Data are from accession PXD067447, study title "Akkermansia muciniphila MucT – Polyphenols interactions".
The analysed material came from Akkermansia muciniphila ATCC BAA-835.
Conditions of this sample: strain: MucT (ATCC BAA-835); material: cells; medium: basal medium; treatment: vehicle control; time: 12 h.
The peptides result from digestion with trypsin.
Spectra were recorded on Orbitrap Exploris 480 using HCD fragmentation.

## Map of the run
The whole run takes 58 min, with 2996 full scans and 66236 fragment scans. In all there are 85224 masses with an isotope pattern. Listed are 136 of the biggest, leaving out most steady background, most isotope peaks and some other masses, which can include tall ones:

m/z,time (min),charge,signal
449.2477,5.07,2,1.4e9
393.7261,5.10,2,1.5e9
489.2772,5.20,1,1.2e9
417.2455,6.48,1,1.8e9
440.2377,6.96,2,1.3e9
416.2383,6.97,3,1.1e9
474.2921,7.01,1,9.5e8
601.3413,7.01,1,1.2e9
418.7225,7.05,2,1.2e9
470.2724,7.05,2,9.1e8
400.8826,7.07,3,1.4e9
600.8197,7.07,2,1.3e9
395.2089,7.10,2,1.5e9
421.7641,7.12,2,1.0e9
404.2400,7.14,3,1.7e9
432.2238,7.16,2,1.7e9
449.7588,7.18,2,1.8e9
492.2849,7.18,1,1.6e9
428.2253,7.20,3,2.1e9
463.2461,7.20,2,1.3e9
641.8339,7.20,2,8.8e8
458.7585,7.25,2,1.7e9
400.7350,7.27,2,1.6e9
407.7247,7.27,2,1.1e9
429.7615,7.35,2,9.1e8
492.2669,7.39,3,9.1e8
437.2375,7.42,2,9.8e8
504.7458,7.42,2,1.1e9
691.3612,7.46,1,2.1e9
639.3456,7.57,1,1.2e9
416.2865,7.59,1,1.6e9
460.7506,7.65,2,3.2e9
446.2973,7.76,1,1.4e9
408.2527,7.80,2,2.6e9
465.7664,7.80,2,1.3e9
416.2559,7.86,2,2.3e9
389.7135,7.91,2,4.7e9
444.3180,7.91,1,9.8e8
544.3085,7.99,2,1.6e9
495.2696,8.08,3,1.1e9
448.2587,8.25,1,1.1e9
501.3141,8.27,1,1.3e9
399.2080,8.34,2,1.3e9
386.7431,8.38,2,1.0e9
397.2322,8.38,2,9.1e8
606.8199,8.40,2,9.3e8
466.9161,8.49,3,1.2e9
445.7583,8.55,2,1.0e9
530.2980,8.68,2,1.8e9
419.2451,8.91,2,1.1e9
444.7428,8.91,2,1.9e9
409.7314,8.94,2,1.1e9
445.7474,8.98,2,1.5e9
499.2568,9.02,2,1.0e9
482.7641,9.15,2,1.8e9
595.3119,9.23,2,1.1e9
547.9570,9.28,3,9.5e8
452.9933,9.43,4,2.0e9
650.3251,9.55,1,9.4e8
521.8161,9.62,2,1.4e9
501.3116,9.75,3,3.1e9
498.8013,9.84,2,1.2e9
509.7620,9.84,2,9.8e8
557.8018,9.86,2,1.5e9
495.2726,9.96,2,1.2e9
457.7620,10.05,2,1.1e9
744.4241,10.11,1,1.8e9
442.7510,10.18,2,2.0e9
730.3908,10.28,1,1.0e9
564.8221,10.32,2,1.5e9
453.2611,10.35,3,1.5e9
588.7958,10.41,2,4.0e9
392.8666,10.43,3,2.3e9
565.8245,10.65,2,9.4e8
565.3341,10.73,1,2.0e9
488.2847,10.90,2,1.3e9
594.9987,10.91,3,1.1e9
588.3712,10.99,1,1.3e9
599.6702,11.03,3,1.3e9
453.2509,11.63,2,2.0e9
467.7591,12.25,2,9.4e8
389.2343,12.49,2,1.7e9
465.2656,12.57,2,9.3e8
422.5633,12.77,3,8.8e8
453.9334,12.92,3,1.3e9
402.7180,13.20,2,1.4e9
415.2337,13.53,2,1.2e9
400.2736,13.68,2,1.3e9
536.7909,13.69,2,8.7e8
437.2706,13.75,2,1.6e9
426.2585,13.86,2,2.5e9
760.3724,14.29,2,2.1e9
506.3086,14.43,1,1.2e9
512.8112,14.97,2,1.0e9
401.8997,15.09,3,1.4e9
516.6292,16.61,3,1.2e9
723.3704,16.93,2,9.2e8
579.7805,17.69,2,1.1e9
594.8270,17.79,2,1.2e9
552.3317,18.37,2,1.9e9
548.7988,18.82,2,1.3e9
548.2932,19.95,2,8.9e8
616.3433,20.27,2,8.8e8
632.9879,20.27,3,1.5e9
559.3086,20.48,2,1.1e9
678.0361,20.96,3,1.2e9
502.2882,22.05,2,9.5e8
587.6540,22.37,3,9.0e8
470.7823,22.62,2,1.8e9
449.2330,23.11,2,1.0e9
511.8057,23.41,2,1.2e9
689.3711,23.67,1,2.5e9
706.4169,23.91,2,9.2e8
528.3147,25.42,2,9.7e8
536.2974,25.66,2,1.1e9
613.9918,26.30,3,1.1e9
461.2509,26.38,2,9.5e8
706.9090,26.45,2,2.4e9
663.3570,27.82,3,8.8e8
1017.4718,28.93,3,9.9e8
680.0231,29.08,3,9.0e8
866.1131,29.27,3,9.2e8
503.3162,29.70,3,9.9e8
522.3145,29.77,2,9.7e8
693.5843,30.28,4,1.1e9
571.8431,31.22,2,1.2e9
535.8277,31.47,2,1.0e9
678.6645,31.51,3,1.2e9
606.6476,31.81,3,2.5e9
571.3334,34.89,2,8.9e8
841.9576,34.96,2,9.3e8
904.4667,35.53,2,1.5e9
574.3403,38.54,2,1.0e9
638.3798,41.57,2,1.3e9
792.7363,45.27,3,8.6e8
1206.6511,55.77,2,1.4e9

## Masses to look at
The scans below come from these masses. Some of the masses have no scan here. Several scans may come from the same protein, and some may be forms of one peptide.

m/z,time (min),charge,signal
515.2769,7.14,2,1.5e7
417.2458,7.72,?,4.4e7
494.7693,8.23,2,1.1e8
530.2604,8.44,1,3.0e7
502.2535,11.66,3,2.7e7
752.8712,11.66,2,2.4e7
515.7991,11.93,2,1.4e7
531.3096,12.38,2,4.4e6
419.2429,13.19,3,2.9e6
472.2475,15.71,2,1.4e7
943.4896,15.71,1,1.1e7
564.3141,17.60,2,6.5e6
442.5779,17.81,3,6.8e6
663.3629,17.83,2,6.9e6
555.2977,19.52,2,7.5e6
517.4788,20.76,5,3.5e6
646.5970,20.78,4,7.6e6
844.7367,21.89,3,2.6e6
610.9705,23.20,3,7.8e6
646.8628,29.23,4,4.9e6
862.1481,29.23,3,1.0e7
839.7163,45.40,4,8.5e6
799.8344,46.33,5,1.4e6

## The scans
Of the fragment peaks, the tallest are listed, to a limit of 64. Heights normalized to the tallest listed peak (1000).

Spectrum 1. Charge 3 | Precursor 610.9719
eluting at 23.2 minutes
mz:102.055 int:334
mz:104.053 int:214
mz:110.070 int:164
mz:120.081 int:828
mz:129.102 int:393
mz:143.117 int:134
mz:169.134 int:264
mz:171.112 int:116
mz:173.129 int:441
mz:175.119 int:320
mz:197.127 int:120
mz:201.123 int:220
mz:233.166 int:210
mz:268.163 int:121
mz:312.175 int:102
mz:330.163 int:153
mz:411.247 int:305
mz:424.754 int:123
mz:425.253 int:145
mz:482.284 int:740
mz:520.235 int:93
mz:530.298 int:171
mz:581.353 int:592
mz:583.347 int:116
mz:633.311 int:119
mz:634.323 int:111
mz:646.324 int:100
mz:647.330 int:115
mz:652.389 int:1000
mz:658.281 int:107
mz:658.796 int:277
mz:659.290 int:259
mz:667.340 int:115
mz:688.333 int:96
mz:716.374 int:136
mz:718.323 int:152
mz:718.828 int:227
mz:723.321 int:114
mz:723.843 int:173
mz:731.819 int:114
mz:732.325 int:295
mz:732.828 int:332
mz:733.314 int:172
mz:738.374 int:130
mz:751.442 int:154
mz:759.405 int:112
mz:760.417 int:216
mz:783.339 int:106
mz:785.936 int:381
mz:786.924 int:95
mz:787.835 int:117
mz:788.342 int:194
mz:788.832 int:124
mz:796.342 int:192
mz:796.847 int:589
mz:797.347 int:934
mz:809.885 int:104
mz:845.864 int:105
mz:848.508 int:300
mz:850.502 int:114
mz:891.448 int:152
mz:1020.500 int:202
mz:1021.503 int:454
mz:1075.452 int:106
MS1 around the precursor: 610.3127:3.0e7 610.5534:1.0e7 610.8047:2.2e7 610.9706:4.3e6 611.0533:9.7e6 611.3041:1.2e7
Proposed sequence: GRGDAPLAFEMEERPR
Probability: 0.60
Next best: something unlisted (confidence 0.40)
Assignments: 102.055 = immonium E, 104.053 = immonium M, 120.081 = immonium F, 175.119 = y1, 411.247 = y3-NH3, 667.340 = b7
Looks chimeric with: MNKAFEEHSPSGFEPVAVAVHR/4 at m/z 610.55, with 312.175 = y2, 482.284 = y4, 581.353 = y5, 652.389 = y6, 848.508 = y8

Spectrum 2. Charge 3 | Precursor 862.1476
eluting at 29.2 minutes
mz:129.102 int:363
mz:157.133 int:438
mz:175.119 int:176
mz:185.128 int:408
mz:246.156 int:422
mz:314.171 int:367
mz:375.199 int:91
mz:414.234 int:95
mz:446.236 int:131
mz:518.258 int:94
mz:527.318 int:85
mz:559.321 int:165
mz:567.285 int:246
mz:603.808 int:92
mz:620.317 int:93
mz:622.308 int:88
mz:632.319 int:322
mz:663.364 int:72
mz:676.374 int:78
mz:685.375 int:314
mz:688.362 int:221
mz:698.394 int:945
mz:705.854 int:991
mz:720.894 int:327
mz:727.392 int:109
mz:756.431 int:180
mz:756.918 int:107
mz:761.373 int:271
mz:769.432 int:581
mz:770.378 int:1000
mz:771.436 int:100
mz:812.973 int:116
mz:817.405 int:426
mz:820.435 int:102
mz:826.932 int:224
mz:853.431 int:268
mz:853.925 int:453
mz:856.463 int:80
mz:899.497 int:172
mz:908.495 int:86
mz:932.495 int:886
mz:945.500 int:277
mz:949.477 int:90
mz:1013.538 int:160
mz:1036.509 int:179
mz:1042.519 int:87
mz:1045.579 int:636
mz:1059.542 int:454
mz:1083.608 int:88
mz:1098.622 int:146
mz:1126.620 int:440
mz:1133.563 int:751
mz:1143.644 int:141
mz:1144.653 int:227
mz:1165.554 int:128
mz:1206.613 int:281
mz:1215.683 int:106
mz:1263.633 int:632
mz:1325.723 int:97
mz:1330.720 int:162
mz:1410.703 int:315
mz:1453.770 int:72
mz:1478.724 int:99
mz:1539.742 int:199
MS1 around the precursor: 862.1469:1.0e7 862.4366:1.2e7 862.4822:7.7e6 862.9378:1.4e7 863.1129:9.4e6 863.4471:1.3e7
Proposed sequence: ASLTIREQNLKDAVLYAPGNGVVR
Probability: 0.98
Assignments: 175.119 = y1, 414.234 = KDAV internal, 676.374 = b12-H2O(2+), 685.375 = b12(2+), 698.394 = y7, 720.894 = b13(2+), 769.432 = y8, 771.436 = b7, 856.463 = prec-NH3(3+), 899.497 = b8, 908.495 = b16(2+), 932.495 = y9, 1013.538 = b9, 1045.579 = y10, 1098.622 = a10, 1126.620 = b10, 1144.653 = y11, 1215.683 = y12, 1330.720 = y13
Looks chimeric with: AIEFGFNKEELAEAR/2 at m/z 862.44, with 185.128 = b2, 246.156 = y2, 314.171 = b3, 375.199 = y3, 446.236 = y4, 518.258 = b5, 559.321 = y5, 688.362 = y6, 817.405 = y7, 945.500 = y8, 1036.509 = b9, 1059.542 = y9, 1165.554 = b10, 1206.613 = y10, 1263.633 = y11, 1410.703 = y12, 1478.724 = b13, 1539.742 = y13

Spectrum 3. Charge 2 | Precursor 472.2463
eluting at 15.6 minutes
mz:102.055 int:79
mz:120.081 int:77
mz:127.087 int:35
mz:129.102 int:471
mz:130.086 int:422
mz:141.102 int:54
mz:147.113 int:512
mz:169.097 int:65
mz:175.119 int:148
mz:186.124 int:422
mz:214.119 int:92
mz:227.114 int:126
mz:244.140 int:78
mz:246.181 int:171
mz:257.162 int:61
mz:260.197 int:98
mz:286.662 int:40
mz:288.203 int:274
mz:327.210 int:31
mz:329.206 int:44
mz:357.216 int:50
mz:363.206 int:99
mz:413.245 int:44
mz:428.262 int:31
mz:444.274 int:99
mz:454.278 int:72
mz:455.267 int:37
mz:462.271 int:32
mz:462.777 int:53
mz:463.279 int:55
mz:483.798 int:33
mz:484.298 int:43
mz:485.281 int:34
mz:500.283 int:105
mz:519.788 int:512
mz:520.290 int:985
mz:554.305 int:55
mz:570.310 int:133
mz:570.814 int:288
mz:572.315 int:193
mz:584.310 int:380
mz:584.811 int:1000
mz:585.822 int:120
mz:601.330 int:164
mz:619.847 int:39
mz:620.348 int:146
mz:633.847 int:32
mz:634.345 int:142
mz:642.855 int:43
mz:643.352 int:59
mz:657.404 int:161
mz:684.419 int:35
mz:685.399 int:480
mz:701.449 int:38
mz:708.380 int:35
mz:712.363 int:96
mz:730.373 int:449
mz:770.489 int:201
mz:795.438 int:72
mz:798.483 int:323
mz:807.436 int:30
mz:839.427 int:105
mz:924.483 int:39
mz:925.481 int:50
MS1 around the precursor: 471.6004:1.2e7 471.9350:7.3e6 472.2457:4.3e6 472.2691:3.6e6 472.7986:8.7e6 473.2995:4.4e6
Proposed sequence: NVETPDLR
Probability: 0.99
Assignments: 102.055 = immonium E, 175.119 = y1, 186.124 = a2, 214.119 = b2, 288.203 = y2, 500.283 = y4, 601.330 = y5, 712.363 = y6-H2O, 730.373 = y6
Looks chimeric with: SRIQSLIK/2 at m/z 472.80, with 147.113 = y1, 244.140 = b2, 260.197 = y2, 485.281 = b4, 572.315 = b5, 685.399 = b6, 798.483 = b7

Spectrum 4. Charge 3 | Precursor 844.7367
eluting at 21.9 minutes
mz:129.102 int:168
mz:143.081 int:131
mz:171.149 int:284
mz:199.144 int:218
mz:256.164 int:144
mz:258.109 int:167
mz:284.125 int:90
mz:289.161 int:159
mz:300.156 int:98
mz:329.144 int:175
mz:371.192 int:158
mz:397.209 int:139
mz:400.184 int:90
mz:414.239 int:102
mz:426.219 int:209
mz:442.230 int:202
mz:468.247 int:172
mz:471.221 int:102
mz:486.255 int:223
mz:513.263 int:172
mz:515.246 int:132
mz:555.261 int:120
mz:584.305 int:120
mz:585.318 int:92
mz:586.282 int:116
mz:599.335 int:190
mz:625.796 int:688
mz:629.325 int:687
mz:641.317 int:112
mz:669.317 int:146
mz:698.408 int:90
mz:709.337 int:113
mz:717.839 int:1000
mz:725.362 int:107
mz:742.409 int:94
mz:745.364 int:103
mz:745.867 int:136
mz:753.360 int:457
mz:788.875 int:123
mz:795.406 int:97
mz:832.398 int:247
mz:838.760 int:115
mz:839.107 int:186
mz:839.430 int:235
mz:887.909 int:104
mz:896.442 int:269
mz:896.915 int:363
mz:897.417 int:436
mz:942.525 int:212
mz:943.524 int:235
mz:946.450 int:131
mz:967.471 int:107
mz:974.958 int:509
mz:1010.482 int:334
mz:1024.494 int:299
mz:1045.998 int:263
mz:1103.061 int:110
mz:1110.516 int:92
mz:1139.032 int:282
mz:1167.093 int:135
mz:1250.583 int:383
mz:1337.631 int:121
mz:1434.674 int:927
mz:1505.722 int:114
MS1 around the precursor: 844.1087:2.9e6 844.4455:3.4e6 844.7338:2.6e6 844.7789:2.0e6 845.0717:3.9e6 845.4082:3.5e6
Proposed sequence: AALGEAAGVESAAPSPEGAGNGLEHGGR
Probability: 0.90
Assignments: 143.081 = b2, 256.164 = b3, 258.109 = GEA internal, 284.125 = PEG internal, 289.161 = y3, 300.156 = LGE internal, 329.144 = GEAA internal, 371.192 = ALGE internal, 426.219 = y4, 442.230 = b5, 513.263 = b6, 555.261 = y5, 584.305 = b7, 625.796 = y13(2+), 641.317 = b8, 669.317 = y14(2+), 709.337 = y15-NH3(2+), 717.839 = y15(2+), 725.362 = y7, 753.360 = y16(2+), 788.875 = y17(2+), 832.398 = y18(2+), 887.909 = y19-H2O(2+), 896.442 = y9, 896.915 = y19(2+), 897.417 = y19(2+) 13C, 946.450 = y20(2+), 967.471 = y10, 974.958 = y21(2+), 1010.482 = y22(2+), 1024.494 = y11, 1045.998 = y23(2+), 1110.516 = y24(2+), 1139.032 = y25(2+), 1250.583 = y13, 1337.631 = y14, 1434.674 = y15, 1505.722 = y16

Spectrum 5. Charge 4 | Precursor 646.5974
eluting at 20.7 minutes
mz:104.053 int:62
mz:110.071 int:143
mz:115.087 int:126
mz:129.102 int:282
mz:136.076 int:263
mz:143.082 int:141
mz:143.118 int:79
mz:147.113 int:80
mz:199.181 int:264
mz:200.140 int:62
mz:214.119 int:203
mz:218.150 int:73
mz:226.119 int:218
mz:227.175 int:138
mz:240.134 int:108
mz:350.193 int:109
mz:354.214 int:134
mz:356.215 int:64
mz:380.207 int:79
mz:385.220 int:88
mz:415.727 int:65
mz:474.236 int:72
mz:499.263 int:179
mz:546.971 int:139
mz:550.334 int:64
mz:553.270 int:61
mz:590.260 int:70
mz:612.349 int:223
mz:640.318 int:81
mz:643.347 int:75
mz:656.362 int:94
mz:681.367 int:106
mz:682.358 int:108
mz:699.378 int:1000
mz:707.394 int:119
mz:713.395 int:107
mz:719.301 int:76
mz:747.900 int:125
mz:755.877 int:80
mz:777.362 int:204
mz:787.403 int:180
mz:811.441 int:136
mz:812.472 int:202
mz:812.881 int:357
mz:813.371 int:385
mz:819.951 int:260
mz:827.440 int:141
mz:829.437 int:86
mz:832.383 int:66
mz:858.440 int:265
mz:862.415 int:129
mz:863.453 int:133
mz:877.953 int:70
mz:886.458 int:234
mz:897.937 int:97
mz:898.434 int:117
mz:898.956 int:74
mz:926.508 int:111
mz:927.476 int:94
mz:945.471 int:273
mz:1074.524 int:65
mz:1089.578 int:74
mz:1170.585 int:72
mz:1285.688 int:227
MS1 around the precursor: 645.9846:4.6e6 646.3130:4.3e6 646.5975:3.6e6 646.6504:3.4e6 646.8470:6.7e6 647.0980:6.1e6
Proposed sequence: ILEKGDMASPQKPVYNISLNHTK
Probability: 0.75
Next best: ILEKGDMASPQKPVYNLSLNHTK (confidence 0.20)
I/L variants: identical fragment masses.
Assignments, taking the likeliest candidate: 104.053 = immonium M, 110.071 = immonium H, 129.102 = y1-H2O, 136.076 = immonium Y, 147.113 = y1, 199.181 = a2, 226.119 = PQ internal, 227.175 = b2, 350.193 = y6(2+), 354.214 = PQK internal, 356.215 = b3, 385.220 = y3, 474.236 = PVYN internal, 499.263 = y4, 546.971 = y14(3+), 550.334 = PQKPV internal, 612.349 = y5, 643.347 = y11(2+), 656.362 = b6, 681.367 = y6-H2O, 682.358 = y6-NH3, 699.378 = y6, 707.394 = y12(2+), 713.395 = PQKPVY internal, 747.900 = b14(2+), 787.403 = b7, 811.441 = y14-NH3(2+), 812.472 = y7, 819.951 = y14(2+), 829.437 = b15(2+), 858.440 = b8, 877.953 = b16-NH3(2+), 886.458 = b16(2+), 926.508 = y8, 945.471 = b9, 1089.578 = y9, 1170.585 = b11, 1285.688 = y11

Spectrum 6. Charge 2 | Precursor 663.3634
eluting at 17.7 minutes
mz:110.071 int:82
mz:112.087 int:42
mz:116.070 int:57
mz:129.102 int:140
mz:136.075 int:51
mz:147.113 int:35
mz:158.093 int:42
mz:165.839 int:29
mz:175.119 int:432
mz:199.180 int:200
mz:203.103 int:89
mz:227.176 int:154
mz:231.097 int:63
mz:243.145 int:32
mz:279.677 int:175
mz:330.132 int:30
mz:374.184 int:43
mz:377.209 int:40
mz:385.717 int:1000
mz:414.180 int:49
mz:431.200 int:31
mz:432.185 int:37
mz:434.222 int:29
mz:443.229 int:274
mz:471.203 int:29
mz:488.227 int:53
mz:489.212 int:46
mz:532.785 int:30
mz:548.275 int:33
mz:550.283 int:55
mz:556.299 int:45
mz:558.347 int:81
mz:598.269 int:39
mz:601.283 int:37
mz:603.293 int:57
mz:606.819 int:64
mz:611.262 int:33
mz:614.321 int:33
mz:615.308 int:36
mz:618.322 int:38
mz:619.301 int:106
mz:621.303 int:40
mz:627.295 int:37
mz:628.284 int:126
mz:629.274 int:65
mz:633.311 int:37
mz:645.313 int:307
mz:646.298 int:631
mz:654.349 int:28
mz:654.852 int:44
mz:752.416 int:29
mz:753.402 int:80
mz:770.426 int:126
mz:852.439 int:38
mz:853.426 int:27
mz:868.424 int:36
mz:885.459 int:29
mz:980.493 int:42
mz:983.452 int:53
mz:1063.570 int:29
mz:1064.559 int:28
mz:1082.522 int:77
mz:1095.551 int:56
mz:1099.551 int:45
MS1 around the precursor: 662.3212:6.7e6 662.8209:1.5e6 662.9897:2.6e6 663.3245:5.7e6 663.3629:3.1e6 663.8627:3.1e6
Proposed sequence: IIVDDPDNRLR
Probability: 0.99
Assignments: 112.087 = immonium R-NH3, 158.093 = y1-NH3, 175.119 = y1, 199.180 = a2, 227.176 = b2, 330.132 = VDD internal, 377.209 = y6-NH3(2+), 385.717 = y6(2+), 434.222 = y7-H2O(2+), 443.229 = y7(2+), 550.283 = y9(2+), 556.299 = b5, 558.347 = y4, 606.819 = y10(2+), 654.349 = prec-H2O(2+), 654.852 = prec-NH3(2+), 752.416 = y6-H2O, 753.402 = y6-NH3, 770.426 = y6, 868.424 = y7-NH3, 885.459 = y7, 983.452 = y8-NH3, 1082.522 = y9-NH3, 1099.551 = y9

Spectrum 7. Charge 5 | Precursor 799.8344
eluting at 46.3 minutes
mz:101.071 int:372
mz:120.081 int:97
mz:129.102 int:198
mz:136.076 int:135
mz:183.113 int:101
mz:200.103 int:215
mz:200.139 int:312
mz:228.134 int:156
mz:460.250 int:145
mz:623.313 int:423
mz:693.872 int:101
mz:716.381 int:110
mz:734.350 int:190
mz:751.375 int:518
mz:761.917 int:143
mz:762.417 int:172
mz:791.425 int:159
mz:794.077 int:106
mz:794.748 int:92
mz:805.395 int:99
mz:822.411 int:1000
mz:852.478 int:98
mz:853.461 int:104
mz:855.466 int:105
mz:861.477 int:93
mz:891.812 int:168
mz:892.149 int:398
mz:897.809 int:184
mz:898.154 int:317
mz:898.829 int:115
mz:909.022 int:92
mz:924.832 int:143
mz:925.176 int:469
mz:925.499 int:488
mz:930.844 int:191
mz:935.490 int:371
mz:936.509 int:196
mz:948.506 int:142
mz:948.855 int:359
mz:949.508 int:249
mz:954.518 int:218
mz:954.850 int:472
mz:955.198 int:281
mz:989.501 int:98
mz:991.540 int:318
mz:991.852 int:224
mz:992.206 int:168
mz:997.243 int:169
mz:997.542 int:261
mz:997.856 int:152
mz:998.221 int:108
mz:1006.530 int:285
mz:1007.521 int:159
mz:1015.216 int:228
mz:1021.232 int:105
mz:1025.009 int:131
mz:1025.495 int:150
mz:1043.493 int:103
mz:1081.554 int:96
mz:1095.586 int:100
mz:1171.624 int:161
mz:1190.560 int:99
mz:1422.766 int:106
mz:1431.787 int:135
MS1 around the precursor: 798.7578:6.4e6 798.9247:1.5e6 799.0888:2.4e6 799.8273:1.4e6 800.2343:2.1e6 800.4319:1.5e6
Proposed sequence: QVAAANLDVARKQLELLLAGSREEDVAQALAQYNQAK
Probability: 0.90
Assignments: 101.071 = a1, 129.102 = y1-H2O, 136.076 = immonium Y, 200.139 = a2, 228.134 = b2, 460.250 = y4, 623.313 = y5, 734.350 = y6-NH3, 751.375 = y6, 805.395 = y7-NH3, 822.411 = y7, 852.478 = b16-NH3(2+), 897.809 = b25(3+), 909.022 = b17-NH3(2+), 930.844 = b26(3+), 935.490 = y8, 954.518 = b27(3+), 954.850 = b27(3+) 13C, 989.501 = y18(2+), 1006.530 = y9, 1025.009 = y19(2+), 1081.554 = y20(2+), 1422.766 = b27-NH3(2+)

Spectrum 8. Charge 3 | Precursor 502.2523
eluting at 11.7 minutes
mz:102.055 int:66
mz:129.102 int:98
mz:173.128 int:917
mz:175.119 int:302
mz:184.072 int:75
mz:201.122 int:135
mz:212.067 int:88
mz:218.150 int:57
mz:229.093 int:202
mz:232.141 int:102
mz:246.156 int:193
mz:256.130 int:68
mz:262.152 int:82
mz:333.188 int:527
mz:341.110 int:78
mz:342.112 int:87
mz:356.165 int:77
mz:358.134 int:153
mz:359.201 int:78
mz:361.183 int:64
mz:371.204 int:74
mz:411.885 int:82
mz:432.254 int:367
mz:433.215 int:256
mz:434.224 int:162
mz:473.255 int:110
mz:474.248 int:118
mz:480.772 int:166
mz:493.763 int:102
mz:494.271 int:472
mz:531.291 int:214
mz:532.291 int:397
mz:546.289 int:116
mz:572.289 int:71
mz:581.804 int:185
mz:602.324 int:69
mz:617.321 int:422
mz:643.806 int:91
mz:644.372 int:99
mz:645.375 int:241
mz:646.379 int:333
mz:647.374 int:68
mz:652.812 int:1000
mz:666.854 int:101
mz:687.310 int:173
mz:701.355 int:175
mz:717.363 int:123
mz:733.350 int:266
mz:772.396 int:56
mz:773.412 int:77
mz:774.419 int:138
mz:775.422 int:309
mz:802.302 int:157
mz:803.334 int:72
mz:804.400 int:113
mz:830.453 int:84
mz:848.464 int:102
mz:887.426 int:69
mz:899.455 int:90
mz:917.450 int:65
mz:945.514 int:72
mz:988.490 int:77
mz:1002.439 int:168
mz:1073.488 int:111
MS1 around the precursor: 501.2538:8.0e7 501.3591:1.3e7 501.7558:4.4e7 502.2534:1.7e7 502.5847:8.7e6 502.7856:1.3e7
Proposed sequence: SISRQEADDAVASR
Probability: 0.99
Assignments: 102.055 = immonium E, 173.128 = a2, 175.119 = y1, 201.122 = b2, 262.152 = y2, 333.188 = y3, 432.254 = y4, 643.806 = y12-H2O(2+), 652.812 = y12(2+), 701.355 = b6, 733.350 = y7, 772.396 = b7, 804.400 = y8, 887.426 = b8, 1002.439 = b9, 1073.488 = b10
Looks chimeric with: NNELVAEGR/2 at m/z 501.25, with 229.093 = b2, 232.141 = y2, 358.134 = b3, 361.183 = y3, 531.291 = y5, 644.372 = y6, 773.412 = y7

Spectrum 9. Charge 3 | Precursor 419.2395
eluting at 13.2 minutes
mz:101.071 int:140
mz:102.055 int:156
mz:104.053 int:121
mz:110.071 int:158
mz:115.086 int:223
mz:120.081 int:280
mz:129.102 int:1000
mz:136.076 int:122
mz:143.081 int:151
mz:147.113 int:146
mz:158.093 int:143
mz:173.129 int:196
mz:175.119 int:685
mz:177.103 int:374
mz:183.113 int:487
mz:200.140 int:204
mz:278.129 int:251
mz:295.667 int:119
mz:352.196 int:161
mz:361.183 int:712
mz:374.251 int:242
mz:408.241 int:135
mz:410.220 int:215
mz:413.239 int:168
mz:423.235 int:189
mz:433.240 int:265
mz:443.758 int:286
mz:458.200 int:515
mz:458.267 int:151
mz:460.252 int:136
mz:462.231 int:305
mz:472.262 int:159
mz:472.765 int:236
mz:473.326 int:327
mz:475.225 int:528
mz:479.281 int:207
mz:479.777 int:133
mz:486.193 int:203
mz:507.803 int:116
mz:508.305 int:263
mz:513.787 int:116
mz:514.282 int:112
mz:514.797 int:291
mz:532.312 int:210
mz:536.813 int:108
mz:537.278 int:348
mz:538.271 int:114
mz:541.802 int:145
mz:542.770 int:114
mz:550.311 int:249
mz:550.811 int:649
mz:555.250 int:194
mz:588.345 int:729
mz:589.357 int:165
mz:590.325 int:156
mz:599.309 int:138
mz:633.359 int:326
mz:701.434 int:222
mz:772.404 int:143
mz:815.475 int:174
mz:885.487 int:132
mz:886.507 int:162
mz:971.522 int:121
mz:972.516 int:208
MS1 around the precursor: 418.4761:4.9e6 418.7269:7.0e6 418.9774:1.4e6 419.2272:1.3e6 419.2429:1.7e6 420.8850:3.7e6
Proposed sequence: QVAAANLDVARK
Probability: 0.90
Assignments: 101.071 = a1, 129.102 = y1-H2O, 147.113 = y1, 200.140 = a2, 352.196 = b4-H2O, 374.251 = y3, 408.241 = y7(2+), 413.239 = prec-H2O(3+), 423.235 = b5-H2O, 443.758 = y8(2+), 473.326 = y4, 479.281 = y9(2+), 514.797 = y10(2+), 537.278 = b6-H2O, 588.345 = y5, 701.434 = y6, 815.475 = y7, 886.507 = y8

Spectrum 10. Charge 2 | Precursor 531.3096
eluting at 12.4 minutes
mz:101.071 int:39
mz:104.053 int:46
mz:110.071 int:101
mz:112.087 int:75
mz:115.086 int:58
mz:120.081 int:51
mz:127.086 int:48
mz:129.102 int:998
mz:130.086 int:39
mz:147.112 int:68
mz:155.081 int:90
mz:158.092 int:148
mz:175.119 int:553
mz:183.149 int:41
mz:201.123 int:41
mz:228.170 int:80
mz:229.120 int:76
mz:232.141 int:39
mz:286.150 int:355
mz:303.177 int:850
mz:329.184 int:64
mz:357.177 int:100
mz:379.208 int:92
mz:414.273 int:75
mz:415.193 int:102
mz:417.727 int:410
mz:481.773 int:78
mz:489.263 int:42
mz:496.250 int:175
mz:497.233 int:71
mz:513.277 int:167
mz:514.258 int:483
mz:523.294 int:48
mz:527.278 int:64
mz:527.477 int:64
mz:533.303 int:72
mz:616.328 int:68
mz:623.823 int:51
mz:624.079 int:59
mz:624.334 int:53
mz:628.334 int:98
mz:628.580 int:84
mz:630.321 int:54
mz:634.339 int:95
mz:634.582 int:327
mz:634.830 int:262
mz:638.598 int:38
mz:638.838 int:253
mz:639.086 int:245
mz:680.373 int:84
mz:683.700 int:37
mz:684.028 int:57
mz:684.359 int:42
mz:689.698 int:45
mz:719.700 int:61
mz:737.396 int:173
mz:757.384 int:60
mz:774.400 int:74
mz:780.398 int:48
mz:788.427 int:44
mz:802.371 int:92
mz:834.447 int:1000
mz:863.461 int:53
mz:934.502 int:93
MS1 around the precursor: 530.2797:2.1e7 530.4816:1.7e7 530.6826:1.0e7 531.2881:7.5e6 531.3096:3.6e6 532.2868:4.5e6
Proposed sequence: VKPGFSATVR
Probability: 0.99
Assignments: 112.087 = immonium R-NH3, 120.081 = immonium F, 158.092 = y1-NH3, 175.119 = y1, 228.170 = b2, 417.727 = y8(2+), 481.773 = y9(2+), 533.303 = y5, 680.373 = y6, 737.396 = y7, 788.427 = b8, 834.447 = y8

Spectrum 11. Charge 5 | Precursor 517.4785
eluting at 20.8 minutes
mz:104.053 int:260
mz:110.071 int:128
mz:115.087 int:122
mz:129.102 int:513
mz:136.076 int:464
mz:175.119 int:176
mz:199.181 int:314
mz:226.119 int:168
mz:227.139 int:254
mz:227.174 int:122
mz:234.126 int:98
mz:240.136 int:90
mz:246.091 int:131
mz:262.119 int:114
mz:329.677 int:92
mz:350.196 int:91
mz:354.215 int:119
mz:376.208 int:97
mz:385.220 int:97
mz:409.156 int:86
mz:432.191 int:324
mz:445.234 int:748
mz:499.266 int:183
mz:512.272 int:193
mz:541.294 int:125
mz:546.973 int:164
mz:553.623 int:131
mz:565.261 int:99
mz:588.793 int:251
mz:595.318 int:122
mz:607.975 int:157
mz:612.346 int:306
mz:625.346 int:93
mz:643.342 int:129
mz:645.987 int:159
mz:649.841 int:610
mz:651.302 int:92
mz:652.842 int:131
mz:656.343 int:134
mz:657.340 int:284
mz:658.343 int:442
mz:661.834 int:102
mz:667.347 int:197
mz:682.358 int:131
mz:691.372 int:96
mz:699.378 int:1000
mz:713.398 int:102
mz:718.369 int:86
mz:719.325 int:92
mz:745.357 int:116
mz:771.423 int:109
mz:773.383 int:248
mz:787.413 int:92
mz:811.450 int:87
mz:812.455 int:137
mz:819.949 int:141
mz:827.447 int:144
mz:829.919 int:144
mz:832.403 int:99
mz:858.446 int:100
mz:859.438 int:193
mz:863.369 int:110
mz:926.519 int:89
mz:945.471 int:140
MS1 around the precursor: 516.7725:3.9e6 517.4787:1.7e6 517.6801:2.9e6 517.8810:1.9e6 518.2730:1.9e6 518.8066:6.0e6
Proposed sequence: ILEKGDMASPQKPVYNISLNHTK
Probability: 0.75
Next best: ILEKGDMASPQKPVYNLSLNHTK (confidence 0.20)
I/L variants: identical fragment masses.
Assignments, taking the likeliest candidate: 104.053 = immonium M, 110.071 = immonium H, 129.102 = y1-H2O, 136.076 = immonium Y, 199.181 = a2, 226.119 = PQ internal, 227.174 = b2, 350.196 = y6(2+), 354.215 = PQK internal, 385.220 = y3, 432.191 = KGDM internal, 499.266 = y4, 546.973 = y14(3+), 595.318 = y5-NH3, 612.346 = y5, 643.342 = y11(2+), 649.841 = b12(2+), 682.358 = y6-NH3, 699.378 = y6, 713.398 = PQKPVY internal, 771.423 = y13(2+), 787.413 = b7, 811.450 = y14-NH3(2+), 812.455 = y7, 819.949 = y14(2+), 858.446 = b8, 926.519 = y8, 945.471 = b9

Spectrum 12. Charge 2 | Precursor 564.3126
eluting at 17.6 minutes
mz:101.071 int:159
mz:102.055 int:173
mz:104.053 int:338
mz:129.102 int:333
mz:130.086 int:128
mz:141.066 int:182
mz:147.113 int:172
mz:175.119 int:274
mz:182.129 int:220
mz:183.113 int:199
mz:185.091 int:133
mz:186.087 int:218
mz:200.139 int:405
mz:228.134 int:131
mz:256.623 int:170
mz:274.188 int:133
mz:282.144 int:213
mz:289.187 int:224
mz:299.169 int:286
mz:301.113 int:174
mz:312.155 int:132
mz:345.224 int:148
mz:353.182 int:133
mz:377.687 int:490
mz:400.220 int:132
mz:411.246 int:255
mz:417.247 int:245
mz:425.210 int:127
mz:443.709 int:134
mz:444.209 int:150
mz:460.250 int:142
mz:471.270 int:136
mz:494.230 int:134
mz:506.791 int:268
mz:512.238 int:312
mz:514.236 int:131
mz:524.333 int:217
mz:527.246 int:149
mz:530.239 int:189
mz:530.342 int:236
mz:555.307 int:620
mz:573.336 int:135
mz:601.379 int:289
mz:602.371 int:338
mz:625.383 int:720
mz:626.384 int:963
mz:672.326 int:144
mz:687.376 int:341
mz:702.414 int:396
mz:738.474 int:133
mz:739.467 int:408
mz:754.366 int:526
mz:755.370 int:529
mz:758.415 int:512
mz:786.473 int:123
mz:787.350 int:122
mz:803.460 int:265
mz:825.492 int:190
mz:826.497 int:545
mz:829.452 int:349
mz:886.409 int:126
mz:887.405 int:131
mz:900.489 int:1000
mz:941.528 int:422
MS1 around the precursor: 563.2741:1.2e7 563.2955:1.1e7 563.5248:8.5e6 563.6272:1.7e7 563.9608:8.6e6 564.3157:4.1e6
Relative to scan 9, this peptide measures about 128.09 Da lighter. Moved by the same mass: that scan's y5 to 460.250 (y4 here), y6 to 573.336 (y5 here), y7 to 687.376 (y6 here), y8 to 758.415 (y7 here).
Proposed sequence: QVAAANLDVAR
Probability: 0.99
Assignments: 101.071 = a1, 175.119 = y1, 200.139 = a2, 228.134 = b2, 282.144 = b3-NH3, 299.169 = b3, 345.224 = y3, 353.182 = b4-NH3, 460.250 = y4, 555.307 = prec-H2O(2+), 573.336 = y5, 687.376 = y6, 758.415 = y7, 829.452 = y8, 900.489 = y9
Looks chimeric with: MRHSLEMTTAIQAAK/3 at m/z 563.29, with 147.113 = y1, 289.187 = y3, 417.247 = y4, 425.210 = b3, 512.238 = b4, 702.414 = y7, 754.366 = b6, 803.460 = y8

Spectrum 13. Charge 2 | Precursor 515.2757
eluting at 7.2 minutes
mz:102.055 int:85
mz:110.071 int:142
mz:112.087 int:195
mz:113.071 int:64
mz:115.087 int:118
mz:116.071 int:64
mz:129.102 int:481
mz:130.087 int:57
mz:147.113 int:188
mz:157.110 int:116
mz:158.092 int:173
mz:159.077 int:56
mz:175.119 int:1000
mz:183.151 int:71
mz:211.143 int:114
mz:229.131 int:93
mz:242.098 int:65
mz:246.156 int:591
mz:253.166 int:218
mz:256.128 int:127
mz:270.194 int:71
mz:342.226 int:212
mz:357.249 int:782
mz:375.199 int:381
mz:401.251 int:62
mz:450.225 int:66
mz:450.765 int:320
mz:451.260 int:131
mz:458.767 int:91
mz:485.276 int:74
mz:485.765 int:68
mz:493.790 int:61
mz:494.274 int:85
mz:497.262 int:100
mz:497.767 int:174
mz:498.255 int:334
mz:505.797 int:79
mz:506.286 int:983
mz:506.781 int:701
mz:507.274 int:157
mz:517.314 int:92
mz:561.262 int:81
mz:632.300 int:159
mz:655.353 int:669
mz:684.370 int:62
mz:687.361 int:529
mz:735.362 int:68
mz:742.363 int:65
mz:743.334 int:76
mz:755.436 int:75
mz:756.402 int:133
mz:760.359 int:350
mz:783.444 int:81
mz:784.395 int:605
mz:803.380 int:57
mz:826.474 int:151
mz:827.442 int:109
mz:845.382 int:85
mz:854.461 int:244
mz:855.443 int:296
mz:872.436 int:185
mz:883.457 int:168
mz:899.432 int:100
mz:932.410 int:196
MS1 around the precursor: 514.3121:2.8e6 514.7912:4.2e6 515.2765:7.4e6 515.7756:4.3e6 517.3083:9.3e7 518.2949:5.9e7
Proposed sequence: LRQAADEAR
Probability: 0.99
Assignments: 102.055 = immonium E, 112.087 = immonium R-NH3, 157.110 = y1-H2O, 158.092 = y1-NH3, 175.119 = y1, 229.131 = y2-NH3, 246.156 = y2, 253.166 = b2-NH3, 270.194 = b2, 375.199 = y3, 450.225 = y8-NH3(2+), 561.262 = y5, 632.300 = y6, 655.353 = b6, 743.334 = y7-NH3, 756.402 = a7, 760.359 = y7, 784.395 = b7, 899.432 = y8-NH3

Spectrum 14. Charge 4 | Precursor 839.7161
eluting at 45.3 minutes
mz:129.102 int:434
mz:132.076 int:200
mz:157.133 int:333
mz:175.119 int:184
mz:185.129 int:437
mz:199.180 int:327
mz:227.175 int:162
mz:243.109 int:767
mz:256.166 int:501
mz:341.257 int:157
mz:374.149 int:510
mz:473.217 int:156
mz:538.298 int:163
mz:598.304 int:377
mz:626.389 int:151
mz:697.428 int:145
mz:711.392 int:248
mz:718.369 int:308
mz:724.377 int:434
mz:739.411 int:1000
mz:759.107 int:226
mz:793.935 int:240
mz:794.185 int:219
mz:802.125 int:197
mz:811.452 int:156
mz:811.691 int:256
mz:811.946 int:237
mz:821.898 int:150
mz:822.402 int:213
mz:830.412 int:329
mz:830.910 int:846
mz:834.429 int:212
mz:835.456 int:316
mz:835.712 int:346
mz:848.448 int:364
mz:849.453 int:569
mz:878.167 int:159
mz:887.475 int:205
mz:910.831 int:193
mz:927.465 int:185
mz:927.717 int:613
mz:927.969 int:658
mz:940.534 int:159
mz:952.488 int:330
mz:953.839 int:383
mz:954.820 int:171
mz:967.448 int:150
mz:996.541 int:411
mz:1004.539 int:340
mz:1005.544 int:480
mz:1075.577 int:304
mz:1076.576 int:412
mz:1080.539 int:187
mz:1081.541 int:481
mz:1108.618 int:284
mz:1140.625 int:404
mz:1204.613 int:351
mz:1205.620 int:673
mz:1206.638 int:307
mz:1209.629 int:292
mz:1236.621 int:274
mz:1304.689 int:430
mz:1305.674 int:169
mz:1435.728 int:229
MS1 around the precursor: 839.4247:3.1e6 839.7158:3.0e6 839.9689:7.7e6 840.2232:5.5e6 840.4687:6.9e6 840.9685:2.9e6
Proposed sequence: not identified

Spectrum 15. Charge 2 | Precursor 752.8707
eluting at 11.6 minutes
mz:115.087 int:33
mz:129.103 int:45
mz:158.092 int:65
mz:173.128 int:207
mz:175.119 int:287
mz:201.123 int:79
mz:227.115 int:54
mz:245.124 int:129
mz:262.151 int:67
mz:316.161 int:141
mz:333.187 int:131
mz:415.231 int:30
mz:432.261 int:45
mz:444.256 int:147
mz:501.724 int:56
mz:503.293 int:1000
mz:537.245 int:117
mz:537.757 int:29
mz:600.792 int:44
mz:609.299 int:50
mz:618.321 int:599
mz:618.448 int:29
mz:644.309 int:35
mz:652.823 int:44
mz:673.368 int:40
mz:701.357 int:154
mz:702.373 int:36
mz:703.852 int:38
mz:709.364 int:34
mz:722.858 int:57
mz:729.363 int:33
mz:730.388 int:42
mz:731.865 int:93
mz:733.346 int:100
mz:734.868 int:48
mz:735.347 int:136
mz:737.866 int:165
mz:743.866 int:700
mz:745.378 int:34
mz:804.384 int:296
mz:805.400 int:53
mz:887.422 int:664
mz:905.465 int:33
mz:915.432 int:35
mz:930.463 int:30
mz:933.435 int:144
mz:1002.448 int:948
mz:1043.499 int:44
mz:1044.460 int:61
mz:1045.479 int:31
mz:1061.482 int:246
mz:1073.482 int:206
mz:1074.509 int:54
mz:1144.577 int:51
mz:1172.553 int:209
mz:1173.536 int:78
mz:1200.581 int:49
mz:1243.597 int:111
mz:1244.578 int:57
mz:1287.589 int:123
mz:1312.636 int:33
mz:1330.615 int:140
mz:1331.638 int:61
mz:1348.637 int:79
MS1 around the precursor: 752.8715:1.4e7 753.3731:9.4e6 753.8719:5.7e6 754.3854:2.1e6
The same neutral mass as scan 8, in a different charge state and at about the same time. Shared peaks include that scan's b9, b10, y1, y2, y3, y4, y7 and y8.
Proposed sequence: SISRQEADDAVASR
Probability: 0.99
Assignments: 158.092 = y1-NH3, 173.128 = a2, 175.119 = y1, 201.123 = b2, 245.124 = y2-NH3, 262.151 = y2, 316.161 = y3-NH3, 333.187 = y3, 415.231 = y4-NH3, 432.261 = y4, 444.256 = b4, 501.724 = b9(2+), 503.293 = y5, 537.245 = b10(2+), 600.792 = y11-NH3(2+), 609.299 = y11(2+), 618.321 = y6, 701.357 = b6, 709.364 = y13(2+), 733.346 = y7, 743.866 = prec-H2O(2+), 804.384 = y8, 887.422 = b8, 933.435 = y9, 1002.448 = b9, 1044.460 = y10-NH3, 1061.482 = y10, 1073.482 = b10, 1172.553 = b11, 1243.597 = b12, 1287.589 = y12-NH3, 1330.615 = b13

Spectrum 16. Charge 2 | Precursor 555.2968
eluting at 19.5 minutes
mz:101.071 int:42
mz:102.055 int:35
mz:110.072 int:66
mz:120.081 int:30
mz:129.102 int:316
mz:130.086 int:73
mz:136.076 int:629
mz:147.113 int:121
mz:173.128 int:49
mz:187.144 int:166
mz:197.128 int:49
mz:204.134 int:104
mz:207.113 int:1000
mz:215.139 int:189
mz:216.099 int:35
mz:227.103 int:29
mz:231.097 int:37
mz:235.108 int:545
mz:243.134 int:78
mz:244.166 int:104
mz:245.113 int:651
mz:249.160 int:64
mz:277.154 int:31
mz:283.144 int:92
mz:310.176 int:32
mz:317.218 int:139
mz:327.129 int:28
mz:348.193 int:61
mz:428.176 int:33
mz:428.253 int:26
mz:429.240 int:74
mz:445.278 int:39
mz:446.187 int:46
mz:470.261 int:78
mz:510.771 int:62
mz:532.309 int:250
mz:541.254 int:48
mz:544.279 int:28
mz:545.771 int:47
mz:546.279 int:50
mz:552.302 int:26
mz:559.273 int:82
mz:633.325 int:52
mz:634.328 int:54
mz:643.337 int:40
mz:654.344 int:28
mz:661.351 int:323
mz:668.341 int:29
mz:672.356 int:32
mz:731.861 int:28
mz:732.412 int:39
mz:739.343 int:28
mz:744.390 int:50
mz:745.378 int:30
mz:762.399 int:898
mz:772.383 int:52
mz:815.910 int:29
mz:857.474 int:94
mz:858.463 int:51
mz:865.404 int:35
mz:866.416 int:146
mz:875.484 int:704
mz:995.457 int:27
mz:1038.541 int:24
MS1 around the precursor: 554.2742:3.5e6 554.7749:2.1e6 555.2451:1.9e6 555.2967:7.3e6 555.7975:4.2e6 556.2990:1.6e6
Proposed sequence: AYLTESQLGK
Probability: 0.99
Assignments: 101.071 = immonium Q, 102.055 = immonium E, 129.102 = y1-H2O, 130.086 = y1-NH3, 136.076 = immonium Y, 147.113 = y1, 187.144 = LT-CO internal, 197.128 = LT-H2O internal, 204.134 = y2, 207.113 = a2, 215.139 = LT internal, 216.099 = SQ internal, 231.097 = TE internal, 235.108 = b2, 249.160 = YL-CO internal, 277.154 = YL internal, 317.218 = y3, 348.193 = b3, 428.253 = y4-NH3, 429.240 = y8-H2O(2+), 445.278 = y4, 446.187 = TESQ internal, 510.771 = y9-H2O(2+), 532.309 = y5, 643.337 = y6-H2O, 661.351 = y6, 744.390 = y7-H2O, 745.378 = y7-NH3, 762.399 = y7, 857.474 = y8-H2O, 858.463 = y8-NH3, 875.484 = y8, 1038.541 = y9

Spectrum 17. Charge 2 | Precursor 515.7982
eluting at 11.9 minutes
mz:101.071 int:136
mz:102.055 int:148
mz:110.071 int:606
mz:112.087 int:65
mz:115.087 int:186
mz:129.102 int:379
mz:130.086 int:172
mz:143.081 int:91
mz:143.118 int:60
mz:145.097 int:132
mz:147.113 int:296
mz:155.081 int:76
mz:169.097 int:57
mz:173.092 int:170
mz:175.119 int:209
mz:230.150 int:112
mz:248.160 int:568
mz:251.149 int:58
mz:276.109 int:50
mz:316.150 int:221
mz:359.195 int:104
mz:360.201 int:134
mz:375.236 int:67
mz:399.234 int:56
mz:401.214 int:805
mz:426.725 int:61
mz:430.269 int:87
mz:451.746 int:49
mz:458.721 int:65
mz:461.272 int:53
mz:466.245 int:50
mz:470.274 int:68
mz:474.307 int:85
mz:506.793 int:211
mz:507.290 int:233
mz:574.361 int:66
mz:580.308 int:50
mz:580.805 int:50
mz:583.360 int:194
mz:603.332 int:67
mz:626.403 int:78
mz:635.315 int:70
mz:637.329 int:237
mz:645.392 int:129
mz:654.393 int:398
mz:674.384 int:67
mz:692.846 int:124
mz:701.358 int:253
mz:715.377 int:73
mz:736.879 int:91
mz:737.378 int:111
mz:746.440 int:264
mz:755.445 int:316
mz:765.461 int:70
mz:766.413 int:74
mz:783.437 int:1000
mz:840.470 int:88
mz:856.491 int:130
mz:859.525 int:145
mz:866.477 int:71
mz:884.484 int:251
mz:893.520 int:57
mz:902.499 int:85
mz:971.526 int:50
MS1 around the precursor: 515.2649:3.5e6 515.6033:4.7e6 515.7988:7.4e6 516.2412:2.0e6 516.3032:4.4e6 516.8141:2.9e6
Proposed sequence: RLEALAETK
Probability: 0.99
Assignments: 102.055 = immonium E, 112.087 = immonium R-NH3, 129.102 = y1-H2O, 130.086 = y1-NH3, 147.113 = y1, 230.150 = y2-H2O, 248.160 = y2, 359.195 = y3-H2O, 399.234 = b3, 470.274 = b4, 506.793 = prec-H2O(2+), 507.290 = prec-NH3(2+), 583.360 = b5, 626.403 = a6, 654.393 = b6, 755.445 = a7, 766.413 = b7-NH3, 783.437 = b7, 856.491 = a8, 866.477 = b8-H2O, 884.484 = b8
Looks chimeric with: TALTAIKEGK/2 at m/z 516.31, with 173.092 = b2, 461.272 = y4, 645.392 = y6, 746.440 = y7, 859.525 = y8

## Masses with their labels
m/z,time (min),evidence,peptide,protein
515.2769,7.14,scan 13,LRQAADEAR,Secretion protein HlyD family protein (B2UKT3)
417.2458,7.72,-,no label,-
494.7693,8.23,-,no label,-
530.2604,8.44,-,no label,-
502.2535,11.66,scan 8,SISRQEADDAVASR,Secretion protein HlyD family protein (B2UKT3)
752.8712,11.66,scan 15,SISRQEADDAVASR,Secretion protein HlyD family protein (B2UKT3)
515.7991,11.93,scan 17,RLEALAETK,Secretion protein HlyD family protein (B2UKT3)
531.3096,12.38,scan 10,VKPGFSATVR,Secretion protein HlyD family protein (B2UKT3)
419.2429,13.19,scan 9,QVAAANLDVARK,Secretion protein HlyD family protein (B2UKT3)
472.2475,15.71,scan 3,NVETPDLR,Secretion protein HlyD family protein (B2UKT3)
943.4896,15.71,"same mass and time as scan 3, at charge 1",NVETPDLR,Secretion protein HlyD family protein (B2UKT3)
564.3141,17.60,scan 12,QVAAANLDVAR,Secretion protein HlyD family protein (B2UKT3)
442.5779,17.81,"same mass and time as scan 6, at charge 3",IIVDDPDNRLR,Secretion protein HlyD family protein (B2UKT3)
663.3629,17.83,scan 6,IIVDDPDNRLR,Secretion protein HlyD family protein (B2UKT3)
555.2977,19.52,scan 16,AYLTESQLGK,Secretion protein HlyD family protein (B2UKT3)
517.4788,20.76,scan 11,ILEKGDMASPQKPVYNISLNHTK (I or L uncertain),Secretion protein HlyD family protein (B2UKT3)
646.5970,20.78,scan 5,ILEKGDMASPQKPVYNISLNHTK (I or L uncertain),Secretion protein HlyD family protein (B2UKT3)
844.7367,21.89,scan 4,AALGEAAGVESAAPSPEGAGNGLEHGGR,DUF4175 domain-containing protein (B2URA3)
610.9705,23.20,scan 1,GRGDAPLAFEMEERPR (uncertain),"DUF4175 domain-containing protein (B2URA3), if the peptide is right"
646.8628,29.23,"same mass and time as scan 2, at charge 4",ASLTIREQNLKDAVLYAPGNGVVR,Secretion protein HlyD family protein (B2UKT3)
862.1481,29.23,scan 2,ASLTIREQNLKDAVLYAPGNGVVR,Secretion protein HlyD family protein (B2UKT3)
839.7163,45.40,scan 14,no label,-
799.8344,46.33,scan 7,QVAAANLDVARKQLELLLAGSREEDVAQALAQYNQAK,Secretion protein HlyD family protein (B2UKT3)

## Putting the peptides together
- Scans 2, 3, 5, 6, 7, 8, 9, 10, 11, 12, 13, 15, 16 and 17: 12 peptides of Secretion protein HlyD family protein (Amuc_1382, B2UKT3). These scans cover residues 79-87, 132-215, 218-240, 244-263, 289-296 and 305-315 of its 340 residues.